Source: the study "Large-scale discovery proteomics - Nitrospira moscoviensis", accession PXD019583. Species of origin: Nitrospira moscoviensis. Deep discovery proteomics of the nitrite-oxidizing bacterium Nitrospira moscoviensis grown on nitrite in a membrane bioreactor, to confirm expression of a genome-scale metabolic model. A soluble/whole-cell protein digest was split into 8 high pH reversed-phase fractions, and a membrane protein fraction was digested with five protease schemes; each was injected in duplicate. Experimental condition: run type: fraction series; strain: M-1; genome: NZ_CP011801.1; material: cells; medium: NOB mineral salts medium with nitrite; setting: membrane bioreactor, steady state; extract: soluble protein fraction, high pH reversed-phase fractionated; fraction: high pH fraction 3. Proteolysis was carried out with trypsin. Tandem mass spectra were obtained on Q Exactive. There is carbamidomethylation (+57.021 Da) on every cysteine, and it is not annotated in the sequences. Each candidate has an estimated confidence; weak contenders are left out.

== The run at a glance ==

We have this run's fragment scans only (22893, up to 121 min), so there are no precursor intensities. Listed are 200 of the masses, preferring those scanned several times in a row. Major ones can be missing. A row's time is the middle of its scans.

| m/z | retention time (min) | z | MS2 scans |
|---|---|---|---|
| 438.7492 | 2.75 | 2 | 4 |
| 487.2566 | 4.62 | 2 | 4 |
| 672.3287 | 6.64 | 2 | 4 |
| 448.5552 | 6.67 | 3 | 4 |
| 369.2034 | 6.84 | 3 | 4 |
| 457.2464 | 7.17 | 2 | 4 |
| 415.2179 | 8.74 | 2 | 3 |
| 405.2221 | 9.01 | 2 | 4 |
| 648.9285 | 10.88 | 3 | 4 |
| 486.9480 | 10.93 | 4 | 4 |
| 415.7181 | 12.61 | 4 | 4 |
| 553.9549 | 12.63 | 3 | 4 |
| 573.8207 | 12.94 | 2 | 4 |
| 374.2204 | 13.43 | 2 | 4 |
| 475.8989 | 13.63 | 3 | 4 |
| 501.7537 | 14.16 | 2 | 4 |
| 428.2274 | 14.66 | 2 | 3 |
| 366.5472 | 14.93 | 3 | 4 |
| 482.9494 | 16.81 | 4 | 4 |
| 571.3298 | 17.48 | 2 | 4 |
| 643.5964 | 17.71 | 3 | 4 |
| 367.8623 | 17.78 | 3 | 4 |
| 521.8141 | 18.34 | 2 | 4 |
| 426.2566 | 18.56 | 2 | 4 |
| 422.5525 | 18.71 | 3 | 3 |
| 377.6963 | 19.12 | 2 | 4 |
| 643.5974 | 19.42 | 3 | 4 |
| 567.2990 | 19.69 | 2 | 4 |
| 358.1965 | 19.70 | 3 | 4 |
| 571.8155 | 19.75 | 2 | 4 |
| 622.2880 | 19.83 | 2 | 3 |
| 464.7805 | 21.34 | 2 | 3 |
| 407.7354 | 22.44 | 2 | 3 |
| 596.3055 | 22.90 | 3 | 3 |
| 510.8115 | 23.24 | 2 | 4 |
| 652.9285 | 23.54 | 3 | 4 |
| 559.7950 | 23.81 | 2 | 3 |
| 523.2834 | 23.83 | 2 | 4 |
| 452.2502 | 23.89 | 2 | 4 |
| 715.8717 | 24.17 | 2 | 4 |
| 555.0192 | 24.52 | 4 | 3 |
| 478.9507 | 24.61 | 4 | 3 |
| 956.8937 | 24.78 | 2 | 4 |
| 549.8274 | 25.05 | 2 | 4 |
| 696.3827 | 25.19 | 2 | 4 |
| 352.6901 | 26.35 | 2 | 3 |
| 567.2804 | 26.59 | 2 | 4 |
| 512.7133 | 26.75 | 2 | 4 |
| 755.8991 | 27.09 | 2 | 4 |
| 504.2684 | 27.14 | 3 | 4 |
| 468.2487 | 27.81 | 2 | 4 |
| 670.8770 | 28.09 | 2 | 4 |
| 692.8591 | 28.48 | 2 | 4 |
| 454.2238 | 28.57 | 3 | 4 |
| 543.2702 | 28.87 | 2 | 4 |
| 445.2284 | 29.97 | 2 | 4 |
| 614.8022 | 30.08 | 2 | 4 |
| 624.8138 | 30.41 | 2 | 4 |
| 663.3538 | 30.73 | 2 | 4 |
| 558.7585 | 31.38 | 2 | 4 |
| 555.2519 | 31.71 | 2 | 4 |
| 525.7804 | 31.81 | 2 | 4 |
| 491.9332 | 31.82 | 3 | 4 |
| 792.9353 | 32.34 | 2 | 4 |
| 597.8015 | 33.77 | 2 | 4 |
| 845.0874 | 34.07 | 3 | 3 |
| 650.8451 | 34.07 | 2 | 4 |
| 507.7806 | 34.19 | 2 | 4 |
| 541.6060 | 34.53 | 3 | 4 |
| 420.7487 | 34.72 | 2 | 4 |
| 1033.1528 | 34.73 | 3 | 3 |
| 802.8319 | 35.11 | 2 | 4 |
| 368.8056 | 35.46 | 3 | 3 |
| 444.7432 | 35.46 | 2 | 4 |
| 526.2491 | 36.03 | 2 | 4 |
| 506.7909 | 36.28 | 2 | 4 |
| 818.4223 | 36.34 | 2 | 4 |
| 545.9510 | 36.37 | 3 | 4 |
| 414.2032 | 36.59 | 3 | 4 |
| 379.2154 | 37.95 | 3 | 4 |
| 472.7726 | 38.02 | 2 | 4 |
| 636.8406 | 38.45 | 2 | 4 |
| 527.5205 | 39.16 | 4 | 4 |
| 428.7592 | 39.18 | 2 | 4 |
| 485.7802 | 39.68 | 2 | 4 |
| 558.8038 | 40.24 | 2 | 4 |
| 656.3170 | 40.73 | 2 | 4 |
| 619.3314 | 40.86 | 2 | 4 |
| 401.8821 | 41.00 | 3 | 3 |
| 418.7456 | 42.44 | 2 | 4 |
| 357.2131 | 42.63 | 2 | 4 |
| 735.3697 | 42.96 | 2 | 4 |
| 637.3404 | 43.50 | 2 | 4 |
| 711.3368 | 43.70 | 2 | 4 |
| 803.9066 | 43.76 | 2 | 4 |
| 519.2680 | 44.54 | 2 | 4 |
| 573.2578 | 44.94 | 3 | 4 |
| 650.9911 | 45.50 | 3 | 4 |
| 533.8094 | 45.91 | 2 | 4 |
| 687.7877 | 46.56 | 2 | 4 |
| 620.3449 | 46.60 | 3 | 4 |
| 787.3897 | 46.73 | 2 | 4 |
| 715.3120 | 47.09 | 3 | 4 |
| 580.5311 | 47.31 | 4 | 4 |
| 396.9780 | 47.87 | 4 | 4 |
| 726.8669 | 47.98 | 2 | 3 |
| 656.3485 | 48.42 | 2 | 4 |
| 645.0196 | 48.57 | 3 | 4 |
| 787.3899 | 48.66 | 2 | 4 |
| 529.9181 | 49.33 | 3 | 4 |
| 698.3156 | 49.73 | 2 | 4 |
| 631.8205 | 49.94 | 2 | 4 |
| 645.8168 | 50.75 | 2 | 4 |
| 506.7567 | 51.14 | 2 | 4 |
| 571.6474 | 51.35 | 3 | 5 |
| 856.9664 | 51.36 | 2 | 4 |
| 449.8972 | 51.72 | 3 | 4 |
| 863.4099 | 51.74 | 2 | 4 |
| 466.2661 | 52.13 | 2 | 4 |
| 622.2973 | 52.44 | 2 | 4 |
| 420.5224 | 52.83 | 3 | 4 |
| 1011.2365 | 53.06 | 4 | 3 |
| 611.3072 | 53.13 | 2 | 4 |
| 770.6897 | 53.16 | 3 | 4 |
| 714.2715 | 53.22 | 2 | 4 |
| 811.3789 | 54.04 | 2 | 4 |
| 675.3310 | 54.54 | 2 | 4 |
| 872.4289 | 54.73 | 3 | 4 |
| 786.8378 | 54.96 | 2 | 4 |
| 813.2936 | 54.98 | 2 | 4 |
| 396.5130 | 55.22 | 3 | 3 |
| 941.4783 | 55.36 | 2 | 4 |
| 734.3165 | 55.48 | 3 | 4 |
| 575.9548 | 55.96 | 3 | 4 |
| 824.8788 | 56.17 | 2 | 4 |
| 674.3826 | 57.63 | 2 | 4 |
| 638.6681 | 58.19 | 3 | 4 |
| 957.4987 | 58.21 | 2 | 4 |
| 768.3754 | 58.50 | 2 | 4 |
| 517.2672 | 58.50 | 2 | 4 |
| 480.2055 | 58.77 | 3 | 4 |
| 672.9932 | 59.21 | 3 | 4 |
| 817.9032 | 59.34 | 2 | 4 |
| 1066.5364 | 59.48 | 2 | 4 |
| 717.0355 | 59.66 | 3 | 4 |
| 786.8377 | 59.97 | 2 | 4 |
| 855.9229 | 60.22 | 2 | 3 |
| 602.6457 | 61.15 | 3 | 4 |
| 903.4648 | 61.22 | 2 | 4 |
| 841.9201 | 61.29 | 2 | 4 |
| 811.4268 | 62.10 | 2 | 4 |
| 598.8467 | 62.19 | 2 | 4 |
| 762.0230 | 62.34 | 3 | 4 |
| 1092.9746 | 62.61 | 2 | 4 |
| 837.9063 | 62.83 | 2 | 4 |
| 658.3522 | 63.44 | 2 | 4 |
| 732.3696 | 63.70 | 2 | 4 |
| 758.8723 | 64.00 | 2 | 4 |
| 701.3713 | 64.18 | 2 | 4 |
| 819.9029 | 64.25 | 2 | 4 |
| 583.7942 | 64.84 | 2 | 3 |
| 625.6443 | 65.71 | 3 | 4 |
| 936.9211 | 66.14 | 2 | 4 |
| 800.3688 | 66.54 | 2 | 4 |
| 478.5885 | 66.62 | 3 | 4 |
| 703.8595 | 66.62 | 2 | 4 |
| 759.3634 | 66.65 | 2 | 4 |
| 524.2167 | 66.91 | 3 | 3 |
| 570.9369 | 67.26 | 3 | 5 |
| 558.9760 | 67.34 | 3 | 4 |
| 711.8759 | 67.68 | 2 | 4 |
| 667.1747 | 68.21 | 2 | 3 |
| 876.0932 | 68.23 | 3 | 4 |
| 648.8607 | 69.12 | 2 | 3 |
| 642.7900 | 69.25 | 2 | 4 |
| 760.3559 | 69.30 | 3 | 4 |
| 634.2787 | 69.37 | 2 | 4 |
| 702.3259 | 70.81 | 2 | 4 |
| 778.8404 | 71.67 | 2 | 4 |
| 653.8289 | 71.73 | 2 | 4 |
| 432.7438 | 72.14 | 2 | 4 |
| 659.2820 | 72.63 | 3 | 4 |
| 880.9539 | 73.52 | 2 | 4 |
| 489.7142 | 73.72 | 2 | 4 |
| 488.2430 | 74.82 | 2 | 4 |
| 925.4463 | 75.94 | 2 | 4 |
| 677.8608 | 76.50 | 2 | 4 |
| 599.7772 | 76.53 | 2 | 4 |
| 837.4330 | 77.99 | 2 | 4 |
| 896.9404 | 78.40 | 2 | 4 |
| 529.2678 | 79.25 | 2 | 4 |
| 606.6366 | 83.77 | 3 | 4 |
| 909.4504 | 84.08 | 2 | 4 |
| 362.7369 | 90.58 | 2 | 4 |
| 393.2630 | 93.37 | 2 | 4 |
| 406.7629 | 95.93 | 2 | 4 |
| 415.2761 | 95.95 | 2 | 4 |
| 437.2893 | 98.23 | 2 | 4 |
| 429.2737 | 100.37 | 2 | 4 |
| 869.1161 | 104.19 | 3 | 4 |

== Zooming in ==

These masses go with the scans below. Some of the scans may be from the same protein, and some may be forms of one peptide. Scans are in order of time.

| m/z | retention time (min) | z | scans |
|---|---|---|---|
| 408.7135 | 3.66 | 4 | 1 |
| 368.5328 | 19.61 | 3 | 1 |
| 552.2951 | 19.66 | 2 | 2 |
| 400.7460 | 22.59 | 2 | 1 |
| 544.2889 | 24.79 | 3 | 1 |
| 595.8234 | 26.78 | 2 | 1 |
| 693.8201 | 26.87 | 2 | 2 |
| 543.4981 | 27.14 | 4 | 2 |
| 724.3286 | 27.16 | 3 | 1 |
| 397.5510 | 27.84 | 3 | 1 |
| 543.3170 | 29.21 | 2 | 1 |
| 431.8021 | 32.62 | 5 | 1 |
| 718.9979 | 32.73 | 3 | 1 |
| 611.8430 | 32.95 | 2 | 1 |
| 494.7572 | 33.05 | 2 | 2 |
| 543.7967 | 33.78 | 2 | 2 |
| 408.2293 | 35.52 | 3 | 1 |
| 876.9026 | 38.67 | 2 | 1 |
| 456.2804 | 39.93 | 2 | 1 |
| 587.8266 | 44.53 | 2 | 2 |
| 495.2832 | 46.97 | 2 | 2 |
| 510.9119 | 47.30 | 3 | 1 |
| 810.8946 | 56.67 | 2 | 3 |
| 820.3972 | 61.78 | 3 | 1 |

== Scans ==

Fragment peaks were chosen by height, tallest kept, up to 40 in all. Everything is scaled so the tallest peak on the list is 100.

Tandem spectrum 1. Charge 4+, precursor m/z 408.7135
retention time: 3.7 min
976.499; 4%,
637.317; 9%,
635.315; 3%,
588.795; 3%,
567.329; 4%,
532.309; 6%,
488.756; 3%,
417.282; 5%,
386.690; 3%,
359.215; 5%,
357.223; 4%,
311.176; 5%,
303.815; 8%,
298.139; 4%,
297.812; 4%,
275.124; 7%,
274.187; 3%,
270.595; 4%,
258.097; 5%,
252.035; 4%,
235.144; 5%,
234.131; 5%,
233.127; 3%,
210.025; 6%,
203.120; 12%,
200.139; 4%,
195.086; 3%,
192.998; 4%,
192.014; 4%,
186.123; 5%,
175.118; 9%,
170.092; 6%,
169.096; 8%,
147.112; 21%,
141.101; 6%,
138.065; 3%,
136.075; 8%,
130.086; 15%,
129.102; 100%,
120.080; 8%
Marked peaks:
147.112 → y1
417.282 → y4
532.309 → y5
976.499 → y10
488.756 → y10^2
588.795 → y12^2
637.317 → y13^2
359.215 → b3
129.102 → y1-H2O
130.086 → y1-NH3
203.120 → a2
298.139 → PAE internal
Peptide candidates:
1) MVKPAESGDGKDAAKK (prob. 0.90)

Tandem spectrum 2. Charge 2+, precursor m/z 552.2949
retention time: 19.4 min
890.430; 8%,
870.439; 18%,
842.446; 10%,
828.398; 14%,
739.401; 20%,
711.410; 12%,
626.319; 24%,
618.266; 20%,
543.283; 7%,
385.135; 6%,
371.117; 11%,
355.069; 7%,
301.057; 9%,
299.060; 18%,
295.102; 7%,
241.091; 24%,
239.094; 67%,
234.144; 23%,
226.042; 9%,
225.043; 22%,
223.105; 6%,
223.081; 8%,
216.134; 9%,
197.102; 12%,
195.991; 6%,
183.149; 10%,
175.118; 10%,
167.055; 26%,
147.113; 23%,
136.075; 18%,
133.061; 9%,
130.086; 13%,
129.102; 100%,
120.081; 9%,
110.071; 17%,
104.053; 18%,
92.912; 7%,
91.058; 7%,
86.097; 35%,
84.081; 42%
Marked peaks:
147.113 → y1
234.144 → y2
626.319 → b6
739.401 → b7
870.439 → b8
129.102 → y1-H2O
130.086 → y1-NH3
216.134 → y2-H2O
197.102 → b2-NH3
711.410 → a7
842.446 → a8
543.283 → p-H2O^2
84.081 → imm. K-NH3
86.097 → imm. L/I
104.053 → imm. M
Peptide candidates:
1) GRPVSELMSK (prob. 0.90)

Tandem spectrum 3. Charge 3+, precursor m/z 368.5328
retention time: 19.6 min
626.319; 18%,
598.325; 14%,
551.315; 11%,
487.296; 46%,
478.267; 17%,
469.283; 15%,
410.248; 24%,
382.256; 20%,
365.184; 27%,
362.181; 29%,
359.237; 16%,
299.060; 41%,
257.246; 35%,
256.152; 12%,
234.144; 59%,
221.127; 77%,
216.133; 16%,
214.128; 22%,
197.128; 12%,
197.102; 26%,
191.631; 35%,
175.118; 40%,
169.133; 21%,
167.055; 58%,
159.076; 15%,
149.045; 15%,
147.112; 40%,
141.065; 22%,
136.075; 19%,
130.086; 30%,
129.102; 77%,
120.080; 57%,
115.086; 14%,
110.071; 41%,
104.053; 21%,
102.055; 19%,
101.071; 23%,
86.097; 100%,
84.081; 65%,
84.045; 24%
Same neutral mass as scan 2, at another charge and at about the same time. Recurring here: that scan's b6, y1 and y2.
Marked peaks:
147.112 → y1
234.144 → y2
365.184 → y3
478.267 → y4
214.128 → b2
410.248 → b4
626.319 → b6
129.102 → y1-H2O
130.086 → y1-NH3
216.133 → y2-H2O
197.102 → b2-NH3
382.256 → a4
598.325 → a6
84.045 → imm. E-H2O
84.081 → imm. K-NH3
86.097 → imm. L/I
102.055 → imm. E
104.053 → imm. M
Peptide candidates:
1) GRPVSELMSK (prob. 0.99)

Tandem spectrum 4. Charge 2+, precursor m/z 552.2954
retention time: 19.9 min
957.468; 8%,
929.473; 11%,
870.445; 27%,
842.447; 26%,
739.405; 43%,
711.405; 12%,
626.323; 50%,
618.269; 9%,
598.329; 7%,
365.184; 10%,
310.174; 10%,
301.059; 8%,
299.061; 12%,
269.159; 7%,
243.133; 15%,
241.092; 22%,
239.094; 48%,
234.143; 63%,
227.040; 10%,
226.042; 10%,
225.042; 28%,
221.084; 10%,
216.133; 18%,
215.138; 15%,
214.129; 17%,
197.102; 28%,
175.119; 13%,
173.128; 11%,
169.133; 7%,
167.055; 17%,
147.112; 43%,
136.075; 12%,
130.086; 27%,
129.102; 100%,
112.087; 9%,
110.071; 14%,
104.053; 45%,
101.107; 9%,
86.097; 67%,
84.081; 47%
Same neutral mass as scan 3, in a different charge state and at about the same time. Shared peaks include that scan's b2, b6, y1, y2 and y3.
Marked peaks:
147.112 → y1
234.143 → y2
365.184 → y3
214.129 → b2
626.323 → b6
739.405 → b7
870.445 → b8
957.468 → b9
129.102 → y1-H2O
130.086 → y1-NH3
216.133 → y2-H2O
197.102 → b2-NH3
598.329 → a6
842.447 → a8
215.138 → EL-CO internal
243.133 → EL internal
84.081 → imm. K-NH3
86.097 → imm. L/I
101.107 → imm. K
104.053 → imm. M
112.087 → imm. R-NH3
Peptide candidates:
1) GRPVSELMSK (prob. 0.99)

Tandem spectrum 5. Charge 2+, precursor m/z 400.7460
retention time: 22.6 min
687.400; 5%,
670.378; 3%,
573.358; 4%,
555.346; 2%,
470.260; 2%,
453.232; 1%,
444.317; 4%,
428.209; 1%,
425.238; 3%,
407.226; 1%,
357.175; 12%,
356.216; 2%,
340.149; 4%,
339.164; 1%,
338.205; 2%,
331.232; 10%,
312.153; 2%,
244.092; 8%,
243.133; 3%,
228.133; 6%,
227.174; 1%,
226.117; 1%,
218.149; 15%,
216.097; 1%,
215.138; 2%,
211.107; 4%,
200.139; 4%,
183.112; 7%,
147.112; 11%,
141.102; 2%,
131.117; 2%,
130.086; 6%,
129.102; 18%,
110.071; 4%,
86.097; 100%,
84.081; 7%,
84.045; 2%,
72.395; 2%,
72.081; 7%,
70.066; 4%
Marked peaks:
147.112 → y1
218.149 → y2
331.232 → y3
444.317 → y4
573.358 → y5
687.400 → y6
228.133 → b2
357.175 → b3
470.260 → b4
129.102 → y1-H2O
130.086 → y1-NH3
555.346 → y5-H2O
670.378 → y6-NH3
211.107 → b2-NH3
339.164 → b3-H2O
340.149 → b3-NH3
453.232 → b4-NH3
200.139 → a2
215.138 → EI-CO internal
216.097 → NE-CO internal
227.174 → IL internal
243.133 → EI internal
244.092 → NE internal
338.205 → EIL-H2O internal
356.216 → EIL internal
84.045 → imm. E-H2O
84.081 → imm. K-NH3
86.097 → imm. L/I
Peptide candidates:
1) LNEILAK (prob. 0.99)

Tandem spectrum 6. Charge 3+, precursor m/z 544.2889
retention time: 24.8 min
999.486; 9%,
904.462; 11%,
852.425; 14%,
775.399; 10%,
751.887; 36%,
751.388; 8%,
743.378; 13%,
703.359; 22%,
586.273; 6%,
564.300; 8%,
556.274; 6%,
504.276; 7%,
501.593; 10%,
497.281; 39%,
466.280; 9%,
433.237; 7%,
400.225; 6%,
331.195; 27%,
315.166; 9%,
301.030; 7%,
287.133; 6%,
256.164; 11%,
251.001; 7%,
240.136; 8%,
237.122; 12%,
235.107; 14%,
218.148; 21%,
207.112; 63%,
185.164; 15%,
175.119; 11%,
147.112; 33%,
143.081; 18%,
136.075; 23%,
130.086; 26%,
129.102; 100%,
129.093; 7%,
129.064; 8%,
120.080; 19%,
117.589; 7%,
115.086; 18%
Marked peaks:
147.112 → y1
218.148 → y2
433.237 → y4
504.276 → y5
703.359 → y13^2
751.887 → y14^2
501.593 → y14^3
564.300 → b10^2
129.102 → y1-H2O
130.086 → y1-NH3
315.166 → y3-NH3
743.378 → y14-NH3^2
287.133 → ATN internal
Peptide candidates:
1) KPGMSRDELLATNAK (prob. 0.90)

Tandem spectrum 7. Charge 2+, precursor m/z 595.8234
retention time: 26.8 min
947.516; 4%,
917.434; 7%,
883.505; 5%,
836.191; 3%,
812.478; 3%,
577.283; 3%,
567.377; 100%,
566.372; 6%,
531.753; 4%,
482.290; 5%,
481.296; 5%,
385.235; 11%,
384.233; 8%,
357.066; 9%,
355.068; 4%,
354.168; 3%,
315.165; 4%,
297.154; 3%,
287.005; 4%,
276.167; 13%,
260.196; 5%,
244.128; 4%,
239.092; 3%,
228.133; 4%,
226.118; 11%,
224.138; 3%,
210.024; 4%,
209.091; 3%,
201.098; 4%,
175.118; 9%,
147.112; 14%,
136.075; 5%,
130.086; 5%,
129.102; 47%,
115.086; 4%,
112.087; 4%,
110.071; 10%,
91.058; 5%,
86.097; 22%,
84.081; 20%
Marked peaks:
147.112 → y1
260.196 → y2
947.516 → y8
244.128 → b2
315.165 → b3
129.102 → y1-H2O
130.086 → y1-NH3
812.478 → y7-CH4SO
226.118 → b2-H2O
297.154 → b3-H2O
84.081 → imm. K-NH3
86.097 → imm. L/I
Peptide candidates:
1) DKALM(+15.99)DQIIK (prob. 0.90)

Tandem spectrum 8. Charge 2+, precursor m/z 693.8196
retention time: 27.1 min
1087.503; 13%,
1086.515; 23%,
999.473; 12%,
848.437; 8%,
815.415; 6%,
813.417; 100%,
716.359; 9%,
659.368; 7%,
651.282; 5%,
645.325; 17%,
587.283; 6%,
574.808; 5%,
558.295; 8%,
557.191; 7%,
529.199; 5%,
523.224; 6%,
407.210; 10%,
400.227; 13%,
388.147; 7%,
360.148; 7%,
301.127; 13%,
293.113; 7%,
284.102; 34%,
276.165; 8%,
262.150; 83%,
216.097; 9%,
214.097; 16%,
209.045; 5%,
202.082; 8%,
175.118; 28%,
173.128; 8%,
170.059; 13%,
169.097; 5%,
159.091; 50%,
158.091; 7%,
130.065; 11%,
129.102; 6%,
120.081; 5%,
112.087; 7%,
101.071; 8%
Marked peaks:
175.118 → y1
400.227 → y4
558.295 → y6
645.325 → y7
716.359 → y8
813.417 → y9
407.210 → y9^2
999.473 → y11
1086.515 → y12
301.127 → b2
158.091 → y1-NH3
284.102 → b2-NH3
557.191 → b5-NH3
169.097 → PA internal
202.082 → NS internal
216.097 → ASG internal
112.087 → imm. R-NH3
159.091 → imm. W
Peptide candidates:
1) WNSGEPASGTPAGR (prob. 0.99)

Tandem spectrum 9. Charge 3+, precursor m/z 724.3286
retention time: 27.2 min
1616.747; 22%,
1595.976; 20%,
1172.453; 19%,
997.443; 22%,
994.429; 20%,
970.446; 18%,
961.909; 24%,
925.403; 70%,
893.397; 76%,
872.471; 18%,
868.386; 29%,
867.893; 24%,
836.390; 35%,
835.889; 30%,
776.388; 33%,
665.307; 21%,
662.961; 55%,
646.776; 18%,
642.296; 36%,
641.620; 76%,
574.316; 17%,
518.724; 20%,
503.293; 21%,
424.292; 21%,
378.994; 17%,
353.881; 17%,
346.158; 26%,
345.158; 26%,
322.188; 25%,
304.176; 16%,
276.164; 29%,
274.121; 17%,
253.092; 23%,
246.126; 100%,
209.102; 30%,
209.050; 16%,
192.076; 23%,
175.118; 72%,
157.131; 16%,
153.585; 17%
Marked peaks:
175.118 → y1
503.293 → y4
776.388 → y7
867.893 → y14^2
925.403 → y15^2
662.961 → y16^3
322.188 → b3
835.889 → y14-CH4SO^2
304.176 → b3-H2O
157.131 → a2
836.390 → y14-CH4SO^2 iso1
Peptide candidates:
1) IAHDTERDYFM(+15.99)SGEEAKR (prob. 0.90)

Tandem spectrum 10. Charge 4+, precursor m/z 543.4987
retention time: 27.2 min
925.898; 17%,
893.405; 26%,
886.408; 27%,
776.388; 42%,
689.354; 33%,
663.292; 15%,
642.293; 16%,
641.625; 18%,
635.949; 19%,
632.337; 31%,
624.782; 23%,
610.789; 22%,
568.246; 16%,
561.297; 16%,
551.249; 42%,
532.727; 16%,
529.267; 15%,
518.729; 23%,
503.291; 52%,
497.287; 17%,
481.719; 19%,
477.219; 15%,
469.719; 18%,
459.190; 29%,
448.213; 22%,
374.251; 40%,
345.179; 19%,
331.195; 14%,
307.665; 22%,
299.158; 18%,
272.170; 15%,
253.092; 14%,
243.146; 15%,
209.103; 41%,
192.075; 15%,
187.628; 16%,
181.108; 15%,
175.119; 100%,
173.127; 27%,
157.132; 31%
Same neutral mass as scan 9, in a different charge state and at about the same time. Recurring here: scan 9's y1, y4 and y7.
Marked peaks:
175.119 → y1
374.251 → y3
187.628 → y3^2
503.291 → y4
632.337 → y5
689.354 → y6
345.179 → y6^2
776.388 → y7
469.719 → b8^2
551.249 → b9^2
624.782 → b10^2
243.146 → y4-H2O^2
307.665 → y5-H2O^2
157.132 → a2
181.108 → AH-CO internal
209.103 → AH internal
253.092 → HD internal
Peptide candidates:
1) IAHDTERDYFM(+15.99)SGEEAKR (prob. 0.99)

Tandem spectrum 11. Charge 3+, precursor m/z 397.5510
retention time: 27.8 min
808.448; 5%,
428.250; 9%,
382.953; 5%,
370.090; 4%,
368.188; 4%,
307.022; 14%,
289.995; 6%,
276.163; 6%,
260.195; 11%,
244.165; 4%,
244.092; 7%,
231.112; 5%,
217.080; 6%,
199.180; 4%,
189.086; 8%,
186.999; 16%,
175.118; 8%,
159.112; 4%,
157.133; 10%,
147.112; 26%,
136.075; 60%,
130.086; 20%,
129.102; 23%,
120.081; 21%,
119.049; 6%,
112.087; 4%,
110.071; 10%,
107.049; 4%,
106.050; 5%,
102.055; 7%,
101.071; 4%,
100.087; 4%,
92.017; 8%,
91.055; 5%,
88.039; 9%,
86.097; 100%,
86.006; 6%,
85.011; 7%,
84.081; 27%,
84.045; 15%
Marked peaks:
147.112 → y1
260.195 → y2
428.250 → b4
129.102 → y1-H2O
130.086 → y1-NH3
88.039 → a1
84.045 → imm. Q-NH3
84.081 → imm. K-NH3
86.097 → imm. L/I
101.071 → imm. Q
Peptide candidates:
1) DKALM(+15.99)DQIIK (prob. 0.90)

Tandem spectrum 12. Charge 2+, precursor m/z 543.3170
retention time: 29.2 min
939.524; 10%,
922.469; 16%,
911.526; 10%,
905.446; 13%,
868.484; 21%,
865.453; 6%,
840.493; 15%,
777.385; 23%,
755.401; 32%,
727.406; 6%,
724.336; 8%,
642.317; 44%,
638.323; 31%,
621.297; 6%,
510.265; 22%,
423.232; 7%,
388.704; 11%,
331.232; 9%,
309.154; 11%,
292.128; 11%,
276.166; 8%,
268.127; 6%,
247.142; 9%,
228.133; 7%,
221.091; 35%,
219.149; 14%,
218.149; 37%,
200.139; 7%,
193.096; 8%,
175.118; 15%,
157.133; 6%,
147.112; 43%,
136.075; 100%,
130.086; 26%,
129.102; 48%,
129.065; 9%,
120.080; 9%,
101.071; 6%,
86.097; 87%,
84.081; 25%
Against scan 5, this peptide measures about 285.14 Da heavier. The peaks in common include scan 5's y1, y2 and y3. Moved by the same mass: scan 5's b3 to 642.317 (b5 here), b4 to 755.401 (b6 here).
Marked peaks:
147.112 → y1
218.149 → y2
331.232 → y3
642.317 → b5
755.401 → b6
868.484 → b7
939.524 → b8
129.102 → y1-H2O
130.086 → y1-NH3
200.139 → y2-H2O
727.406 → a6
840.493 → a7
911.526 → a8
84.081 → imm. K-NH3
86.097 → imm. L/I
Peptide candidates:
1) ERLNEILAK (prob. 0.99)

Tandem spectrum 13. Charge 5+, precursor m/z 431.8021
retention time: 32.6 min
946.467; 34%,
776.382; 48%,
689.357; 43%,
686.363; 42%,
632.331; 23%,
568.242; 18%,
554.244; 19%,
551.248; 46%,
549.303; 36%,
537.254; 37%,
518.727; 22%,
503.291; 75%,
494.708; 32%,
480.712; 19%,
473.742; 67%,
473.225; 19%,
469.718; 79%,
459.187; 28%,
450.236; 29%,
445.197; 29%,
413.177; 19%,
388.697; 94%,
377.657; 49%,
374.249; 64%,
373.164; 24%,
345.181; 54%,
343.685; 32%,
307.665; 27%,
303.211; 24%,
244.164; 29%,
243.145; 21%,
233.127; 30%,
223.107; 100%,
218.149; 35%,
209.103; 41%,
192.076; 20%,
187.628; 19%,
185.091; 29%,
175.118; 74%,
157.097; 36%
Against scan 9, this peptide measures about 15.99 Da lighter. Recurring here: scan 9's y1, y4 and y7.
Marked peaks:
175.118 → y1
303.211 → y2
374.249 → y3
187.628 → y3^2
503.291 → y4
632.331 → y5
689.357 → y6
345.181 → y6^2
776.382 → y7
388.697 → y7^2
469.718 → b8^2
551.248 → b9^2
243.145 → y4-H2O^2
307.665 → y5-H2O^2
209.103 → AH internal
Peptide candidates:
1) IAHDTERDYFMSGEEAKR (prob. 0.99)

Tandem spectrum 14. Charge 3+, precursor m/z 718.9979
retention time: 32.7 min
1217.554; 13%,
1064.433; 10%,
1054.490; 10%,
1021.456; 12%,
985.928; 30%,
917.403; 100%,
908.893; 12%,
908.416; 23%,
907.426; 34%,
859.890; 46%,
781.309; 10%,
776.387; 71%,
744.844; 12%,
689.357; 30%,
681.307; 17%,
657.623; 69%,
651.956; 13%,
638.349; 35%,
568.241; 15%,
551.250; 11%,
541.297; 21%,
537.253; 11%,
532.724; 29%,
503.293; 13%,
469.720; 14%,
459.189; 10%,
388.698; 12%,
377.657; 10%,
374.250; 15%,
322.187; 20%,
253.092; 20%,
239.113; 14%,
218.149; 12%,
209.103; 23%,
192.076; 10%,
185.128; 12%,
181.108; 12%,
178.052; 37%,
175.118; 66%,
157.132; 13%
The same neutral mass as scan 13, in a different charge state and at about the same time. The peaks in common include scan 13's b8^2, b9^2, y1, y3, y4, y6, y7 and y7^2.
Marked peaks:
175.118 → y1
374.250 → y3
503.293 → y4
689.357 → y6
776.387 → y7
388.698 → y7^2
907.426 → y8
1054.490 → y9
1217.554 → y10
744.844 → y12^2
859.890 → y14^2
917.403 → y15^2
985.928 → y16^2
657.623 → y16^3
1021.456 → y17^2
681.307 → y17^3
185.128 → b2
322.187 → b3
469.720 → b8^2
551.250 → b9^2
908.893 → y15-NH3^2
157.132 → a2
181.108 → AH-CO internal
209.103 → AH internal
253.092 → HD internal
Peptide candidates:
1) IAHDTERDYFMSGEEAKR (prob. 0.99)

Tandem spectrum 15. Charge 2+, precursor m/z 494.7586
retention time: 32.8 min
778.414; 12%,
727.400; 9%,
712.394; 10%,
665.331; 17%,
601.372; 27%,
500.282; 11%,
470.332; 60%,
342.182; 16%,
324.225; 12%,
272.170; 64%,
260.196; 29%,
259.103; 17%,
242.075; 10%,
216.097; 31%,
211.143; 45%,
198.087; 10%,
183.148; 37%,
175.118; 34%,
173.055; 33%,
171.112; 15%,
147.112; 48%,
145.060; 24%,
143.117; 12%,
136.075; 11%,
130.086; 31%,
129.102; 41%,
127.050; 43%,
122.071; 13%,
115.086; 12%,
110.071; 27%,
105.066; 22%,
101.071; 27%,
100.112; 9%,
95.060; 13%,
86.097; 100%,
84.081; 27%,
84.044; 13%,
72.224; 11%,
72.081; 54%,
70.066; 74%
Marked peaks:
147.112 → y1
260.196 → y2
470.332 → y4
601.372 → y5
173.055 → b2
129.102 → y1-H2O
130.086 → y1-NH3
242.075 → b3-H2O
145.060 → a2
183.148 → PL-CO internal
198.087 → SQ-H2O internal
211.143 → PL internal
216.097 → SQ internal
324.225 → PLI internal
342.182 → MPL internal
70.066 → imm. P
84.044 → imm. Q-NH3
84.081 → imm. K-NH3
86.097 → imm. L/I
101.071 → imm. Q
Peptide candidates:
1) GDSQMPLIK (prob. 0.99)

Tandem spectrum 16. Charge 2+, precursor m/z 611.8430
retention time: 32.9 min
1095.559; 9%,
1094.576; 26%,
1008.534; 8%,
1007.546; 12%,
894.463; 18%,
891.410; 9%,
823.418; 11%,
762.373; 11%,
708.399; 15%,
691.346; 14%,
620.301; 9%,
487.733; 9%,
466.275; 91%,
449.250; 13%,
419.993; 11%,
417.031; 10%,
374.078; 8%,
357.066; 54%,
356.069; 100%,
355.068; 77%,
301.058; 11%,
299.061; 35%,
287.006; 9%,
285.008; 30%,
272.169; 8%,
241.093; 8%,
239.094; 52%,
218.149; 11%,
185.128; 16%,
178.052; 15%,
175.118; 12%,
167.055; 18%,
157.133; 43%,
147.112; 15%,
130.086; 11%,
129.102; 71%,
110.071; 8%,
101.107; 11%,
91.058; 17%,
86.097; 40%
Marked peaks:
175.118 → y1
272.169 → y2
466.275 → y4
708.399 → y6
823.418 → y7
894.463 → y8
1007.546 → y9
1094.576 → y10
449.250 → y4-NH3
101.107 → a1
86.097 → imm. L/I
Peptide candidates:
1) KSLADLEPPPR (prob. 0.99)

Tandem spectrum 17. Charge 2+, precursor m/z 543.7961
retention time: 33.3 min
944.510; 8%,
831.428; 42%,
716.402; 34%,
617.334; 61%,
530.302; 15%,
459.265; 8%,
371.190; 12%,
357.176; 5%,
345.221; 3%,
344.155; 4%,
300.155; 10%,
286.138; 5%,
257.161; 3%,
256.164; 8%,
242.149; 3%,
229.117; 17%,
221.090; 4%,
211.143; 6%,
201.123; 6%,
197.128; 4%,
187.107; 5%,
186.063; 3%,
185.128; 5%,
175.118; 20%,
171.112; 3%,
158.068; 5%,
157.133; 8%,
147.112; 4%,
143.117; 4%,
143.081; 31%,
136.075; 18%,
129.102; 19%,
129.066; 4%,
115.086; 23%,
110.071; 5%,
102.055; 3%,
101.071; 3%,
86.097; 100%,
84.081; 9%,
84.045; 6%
Marked peaks:
175.118 → y1
345.221 → y3
459.265 → y4
530.302 → y5
617.334 → y6
716.402 → y7
831.428 → y8
944.510 → y9
143.081 → b2
256.164 → b3
371.190 → b4
257.161 → y2-NH3
115.086 → a2
143.117 → AV-CO internal
157.133 → AL-CO internal
171.112 → AV internal
185.128 → AL internal
187.107 → VS internal
201.123 → LD-CO internal
229.117 → LD internal
300.155 → ALD internal
344.155 → SANA internal
86.097 → imm. L/I
Peptide candidates:
1) AALDVSANAVR (prob. 0.99)

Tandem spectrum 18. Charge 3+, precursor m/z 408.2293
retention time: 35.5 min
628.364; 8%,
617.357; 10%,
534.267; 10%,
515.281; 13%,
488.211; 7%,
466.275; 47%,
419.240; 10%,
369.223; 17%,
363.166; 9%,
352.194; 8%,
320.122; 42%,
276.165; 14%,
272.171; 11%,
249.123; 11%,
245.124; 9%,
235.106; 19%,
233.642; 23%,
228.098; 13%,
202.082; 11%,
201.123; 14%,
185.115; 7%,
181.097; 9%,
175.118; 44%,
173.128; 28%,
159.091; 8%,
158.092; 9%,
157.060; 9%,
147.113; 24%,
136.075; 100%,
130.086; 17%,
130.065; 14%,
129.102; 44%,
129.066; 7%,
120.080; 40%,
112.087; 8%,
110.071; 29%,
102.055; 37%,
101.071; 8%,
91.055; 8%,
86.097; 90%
The same neutral mass as scan 16, in a different charge state, but 3 min later. Shared peaks include scan 16's y1, y2 and y4.
Marked peaks:
175.118 → y1
272.171 → y2
369.223 → y3
185.115 → y3^2
466.275 → y4
233.642 → y4^2
515.281 → b5
628.364 → b6
158.092 → y1-NH3
352.194 → y3-NH3
86.097 → imm. L/I
102.055 → imm. E
112.087 → imm. R-NH3
Peptide candidates:
1) KSLADLEPPPR (prob. 0.99)

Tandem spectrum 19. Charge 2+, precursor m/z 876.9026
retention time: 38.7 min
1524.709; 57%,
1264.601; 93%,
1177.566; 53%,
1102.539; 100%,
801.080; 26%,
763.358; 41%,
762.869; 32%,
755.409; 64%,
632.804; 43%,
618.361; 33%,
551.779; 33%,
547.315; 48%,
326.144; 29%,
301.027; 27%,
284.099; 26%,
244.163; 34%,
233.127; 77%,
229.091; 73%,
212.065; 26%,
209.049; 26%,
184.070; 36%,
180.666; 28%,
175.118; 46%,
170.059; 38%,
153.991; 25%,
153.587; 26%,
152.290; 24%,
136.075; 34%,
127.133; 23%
Marked peaks:
175.118 → y1
547.315 → y5
618.361 → y6
755.409 → y7
1177.566 → y10
1264.601 → y11
632.804 → y11^2
1524.709 → y13
762.869 → y13^2
229.091 → b2
326.144 → b3
1102.539 → y9-H2O
551.779 → y9-H2O^2
212.065 → b2-NH3
136.075 → imm. Y
Peptide candidates:
1) NNPYSGW(+15.99)YHAATTVR (prob. 0.70)
2) another sequence or form (prob. 0.30)

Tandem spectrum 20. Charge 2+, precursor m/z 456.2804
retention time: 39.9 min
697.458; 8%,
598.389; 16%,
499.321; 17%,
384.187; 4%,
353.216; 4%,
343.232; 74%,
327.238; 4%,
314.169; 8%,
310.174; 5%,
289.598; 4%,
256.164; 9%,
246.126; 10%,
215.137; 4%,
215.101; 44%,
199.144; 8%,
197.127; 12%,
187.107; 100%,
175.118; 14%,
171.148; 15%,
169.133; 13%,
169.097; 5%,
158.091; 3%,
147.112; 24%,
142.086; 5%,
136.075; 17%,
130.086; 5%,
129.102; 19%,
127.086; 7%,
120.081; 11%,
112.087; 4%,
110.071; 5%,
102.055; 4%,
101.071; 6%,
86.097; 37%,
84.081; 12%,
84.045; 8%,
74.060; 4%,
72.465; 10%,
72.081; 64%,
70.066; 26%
Marked peaks:
147.112 → y1
343.232 → y3
499.321 → y5
598.389 → y6
697.458 → y7
215.101 → b2
314.169 → b3
129.102 → y1-H2O
130.086 → y1-NH3
187.107 → a2
169.133 → VP-CO internal
171.148 → VV-CO internal
197.127 → VP internal
199.144 → VV internal
256.164 → VVG internal
353.216 → VGVP internal
70.066 → imm. P
72.081 → imm. V
84.081 → imm. K-NH3
Peptide candidates:
1) DVVVGVPVK (prob. 0.99)

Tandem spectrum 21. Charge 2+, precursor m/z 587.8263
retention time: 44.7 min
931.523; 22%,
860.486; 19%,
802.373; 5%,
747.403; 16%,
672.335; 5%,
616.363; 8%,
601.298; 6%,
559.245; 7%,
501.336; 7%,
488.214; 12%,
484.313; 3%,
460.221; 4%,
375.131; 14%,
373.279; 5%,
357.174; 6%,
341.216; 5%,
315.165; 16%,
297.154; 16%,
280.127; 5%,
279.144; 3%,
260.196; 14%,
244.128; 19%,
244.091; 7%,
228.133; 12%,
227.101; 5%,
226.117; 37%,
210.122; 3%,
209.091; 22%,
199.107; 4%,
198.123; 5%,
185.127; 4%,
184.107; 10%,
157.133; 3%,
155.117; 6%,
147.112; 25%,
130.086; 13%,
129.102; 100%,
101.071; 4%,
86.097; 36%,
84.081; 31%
Relative to scan 7, this peptide measures about 15.99 Da lighter. Recurring here: that scan's b2, b3, y1 and y2. Moved by the same mass: scan 7's y8 to 931.523.
Marked peaks:
147.112 → y1
260.196 → y2
373.279 → y3
501.336 → y4
616.363 → y5
747.403 → y6
860.486 → y7
931.523 → y8
244.128 → b2
315.165 → b3
802.373 → b7
129.102 → y1-H2O
130.086 → y1-NH3
484.313 → y4-NH3
226.117 → b2-H2O
227.101 → b2-NH3
297.154 → b3-H2O
157.133 → AL-CO internal
185.127 → AL internal
244.091 → DQ internal
357.174 → DQI internal
375.131 → MDQ internal
488.214 → LMDQ internal
84.081 → imm. K-NH3
86.097 → imm. L/I
101.071 → imm. Q
Peptide candidates:
1) DKALMDQIIK (prob. 0.99)

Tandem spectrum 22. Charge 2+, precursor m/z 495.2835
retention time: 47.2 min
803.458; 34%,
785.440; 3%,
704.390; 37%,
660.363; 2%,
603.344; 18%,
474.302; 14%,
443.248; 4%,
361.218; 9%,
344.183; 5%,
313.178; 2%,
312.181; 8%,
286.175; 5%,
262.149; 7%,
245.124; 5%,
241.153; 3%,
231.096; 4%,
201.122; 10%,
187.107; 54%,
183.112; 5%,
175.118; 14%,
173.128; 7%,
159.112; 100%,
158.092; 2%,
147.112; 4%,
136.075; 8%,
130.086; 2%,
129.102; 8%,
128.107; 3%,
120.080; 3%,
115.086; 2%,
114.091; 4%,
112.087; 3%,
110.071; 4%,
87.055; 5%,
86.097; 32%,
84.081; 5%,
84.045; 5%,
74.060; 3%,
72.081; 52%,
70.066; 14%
Marked peaks:
175.118 → y1
262.149 → y2
361.218 → y3
474.302 → y4
603.344 → y5
704.390 → y6
803.458 → y7
187.107 → b2
286.175 → b3
158.092 → y1-NH3
245.124 → y2-NH3
344.183 → y6-NH3^2
159.112 → a2
173.128 → VT-CO internal
183.112 → VT-H2O internal
201.122 → VT internal
231.096 → TE internal
443.248 → VTEL internal
72.081 → imm. V
74.060 → imm. T
84.045 → imm. E-H2O
86.097 → imm. L/I
112.087 → imm. R-NH3
Peptide candidates:
1) SVVTELVSR (prob. 0.99)

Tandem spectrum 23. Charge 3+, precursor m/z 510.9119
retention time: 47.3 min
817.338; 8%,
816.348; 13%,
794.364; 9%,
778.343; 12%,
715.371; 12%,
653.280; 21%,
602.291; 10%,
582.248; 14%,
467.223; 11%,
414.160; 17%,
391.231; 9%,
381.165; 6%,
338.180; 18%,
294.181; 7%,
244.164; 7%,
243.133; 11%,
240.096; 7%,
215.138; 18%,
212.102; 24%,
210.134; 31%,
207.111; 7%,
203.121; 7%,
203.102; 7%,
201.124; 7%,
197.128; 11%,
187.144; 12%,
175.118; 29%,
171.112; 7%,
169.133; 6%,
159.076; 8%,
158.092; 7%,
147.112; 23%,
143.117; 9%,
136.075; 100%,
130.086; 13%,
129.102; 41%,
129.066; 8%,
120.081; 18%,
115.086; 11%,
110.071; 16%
Marked peaks:
175.118 → y1
338.180 → y2
467.223 → y3
582.248 → y4
653.280 → y5
816.348 → y6
129.066 → b2
602.291 → b6
715.371 → b7
158.092 → y1-NH3
120.081 → b3-H2O^2
136.075 → imm. Y
Peptide candidates:
1) AGKDVMLYADEYR (prob. 0.99)

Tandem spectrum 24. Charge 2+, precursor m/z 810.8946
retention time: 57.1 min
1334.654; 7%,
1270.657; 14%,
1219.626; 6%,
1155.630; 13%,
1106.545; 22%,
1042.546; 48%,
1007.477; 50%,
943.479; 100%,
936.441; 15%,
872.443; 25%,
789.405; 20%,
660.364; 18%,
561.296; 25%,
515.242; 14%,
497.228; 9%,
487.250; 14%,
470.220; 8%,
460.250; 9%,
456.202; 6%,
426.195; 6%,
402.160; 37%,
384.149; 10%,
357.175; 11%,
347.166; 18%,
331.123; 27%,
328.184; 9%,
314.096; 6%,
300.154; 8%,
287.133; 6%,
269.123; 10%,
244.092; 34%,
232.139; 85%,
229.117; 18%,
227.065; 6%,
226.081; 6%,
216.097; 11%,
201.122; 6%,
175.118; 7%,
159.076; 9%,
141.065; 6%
Marked peaks:
175.118 → y1
232.139 → y2
347.166 → y3
460.250 → y4
561.296 → y5
660.364 → y6
789.405 → y7
936.441 → y8
1007.477 → y9
1106.545 → y10
1219.626 → y11
1334.654 → y12
159.076 → b2
287.133 → b3
402.160 → b4
515.242 → b5
872.443 → y8-CH4SO
943.479 → y9-CH4SO
1042.546 → y10-CH4SO
1155.630 → y11-CH4SO
1270.657 → y12-CH4SO
141.065 → b2-H2O
269.123 → b3-H2O
384.149 → b4-H2O
497.228 → b5-H2O
487.250 → a5
201.122 → VT internal
216.097 → SQ internal
229.117 → DL internal
244.092 → QD internal
328.184 → DLV internal
331.123 → SQD internal
357.175 → QDL internal
Peptide candidates:
1) ASQDLVAM(+15.99)EVTLDGR (prob. 0.99)

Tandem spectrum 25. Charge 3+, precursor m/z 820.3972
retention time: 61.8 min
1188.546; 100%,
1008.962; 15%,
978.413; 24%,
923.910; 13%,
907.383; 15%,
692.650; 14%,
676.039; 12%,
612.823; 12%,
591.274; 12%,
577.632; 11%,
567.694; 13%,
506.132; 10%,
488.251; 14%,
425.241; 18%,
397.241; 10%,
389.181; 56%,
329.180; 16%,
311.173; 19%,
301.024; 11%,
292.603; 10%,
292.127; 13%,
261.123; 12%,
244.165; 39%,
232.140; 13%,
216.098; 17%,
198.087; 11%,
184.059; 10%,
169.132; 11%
Marked peaks:
232.140 → y2
591.274 → y5
907.383 → y8
978.413 → y9
1188.546 → y11
923.910 → y17^2
1008.962 → y19^2
216.098 → b2
329.180 → b3
198.087 → b2-H2O
311.173 → b3-H2O
425.241 → b4-NH3
292.127 → GYA internal
Peptide candidates:
1) QSLLAVGYAETHPIASNDTEEGR at M+1 (prob. 0.90)

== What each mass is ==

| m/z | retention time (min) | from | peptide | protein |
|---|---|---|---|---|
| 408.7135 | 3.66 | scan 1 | MVKPAESGDGKDAAKK | clpP |
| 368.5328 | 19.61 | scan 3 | GRPVSELMSK | mdh |
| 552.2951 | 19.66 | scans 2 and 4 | GRPVSELMSK | mdh |
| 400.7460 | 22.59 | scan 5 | LNEILAK | clpP |
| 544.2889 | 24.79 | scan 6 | KPGMSRDELLATNAK | mdh |
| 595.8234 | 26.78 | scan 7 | DKALM(+15.99)DQIIK | Uncharacterized protein (A0A0K2GIT2) |
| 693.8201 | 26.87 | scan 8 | WNSGEPASGTPAGR | Uncharacterized protein (A0A0K2GIT2) |
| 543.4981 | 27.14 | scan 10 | IAHDTERDYFM(+15.99)SGEEAKR | clpP |
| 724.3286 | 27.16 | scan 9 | IAHDTERDYFM(+15.99)SGEEAKR | clpP |
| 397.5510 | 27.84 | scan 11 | DKALM(+15.99)DQIIK | Uncharacterized protein (A0A0K2GIT2) |
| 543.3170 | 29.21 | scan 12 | ERLNEILAK | clpP |
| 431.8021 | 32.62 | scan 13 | IAHDTERDYFMSGEEAKR | clpP |
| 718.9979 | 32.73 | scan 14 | IAHDTERDYFMSGEEAKR | clpP |
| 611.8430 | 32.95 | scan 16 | KSLADLEPPPR | Transcriptional regulator, LuxR family (A0A0K2GIR6) |
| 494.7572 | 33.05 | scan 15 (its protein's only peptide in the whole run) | GDSQMPLIK | Uncharacterized protein (A0A0K2GD74) (rests on one peptide) |
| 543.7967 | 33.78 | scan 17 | AALDVSANAVR | mdh |
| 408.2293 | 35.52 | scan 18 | KSLADLEPPPR | Transcriptional regulator, LuxR family (A0A0K2GIR6) |
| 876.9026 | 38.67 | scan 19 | NNPYSGW(+15.99)YHAATTVR (uncertain) | Uncharacterized protein (A0A0K2GIT2), if the peptide is right |
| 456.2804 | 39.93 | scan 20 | DVVVGVPVK | mdh |
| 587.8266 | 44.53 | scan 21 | DKALMDQIIK | Uncharacterized protein (A0A0K2GIT2) |
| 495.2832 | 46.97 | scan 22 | SVVTELVSR | mdh |
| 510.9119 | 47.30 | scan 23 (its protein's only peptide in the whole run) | AGKDVMLYADEYR | dTDP-4-dehydrorhamnose reductase (A0A0K2GJS6) (rests on one peptide) |
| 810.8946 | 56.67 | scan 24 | ASQDLVAM(+15.99)EVTLDGR | Uncharacterized protein (A0A0K2GIT2) |
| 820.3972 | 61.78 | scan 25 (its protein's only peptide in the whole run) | QSLLAVGYAETHPIASNDTEEGR at M+1 | Peptidoglycan-binding lipoprotein, OmpA family (Modular protein) (A0A0K2GA06) (rests on one peptide) |

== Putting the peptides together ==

- Scans 1, 5, 9, 10, 12, 13 and 14: 4 peptides of ATP-dependent Clp protease proteolytic subunit (clpP, A0A0K2G6Z7). These scans cover residues 147-155, 164-181 and 195-210 of its 210 residues.
- Scans 2, 3, 4, 6, 17, 20 and 22: 5 peptides of Malate dehydrogenase (mdh, A0A0K2GHM5). These scans cover residues 84-98, 102-110, 191-200, 263-271 and 291-301 of its 312 residues.
- Scans 7, 8, 11, 21 and 24: 3 peptides of Uncharacterized protein (NITMOv2_4476, A0A0K2GIT2). These scans cover residues 76-89 and 136-160 of its 169 residues. Scan 19 may belong here too.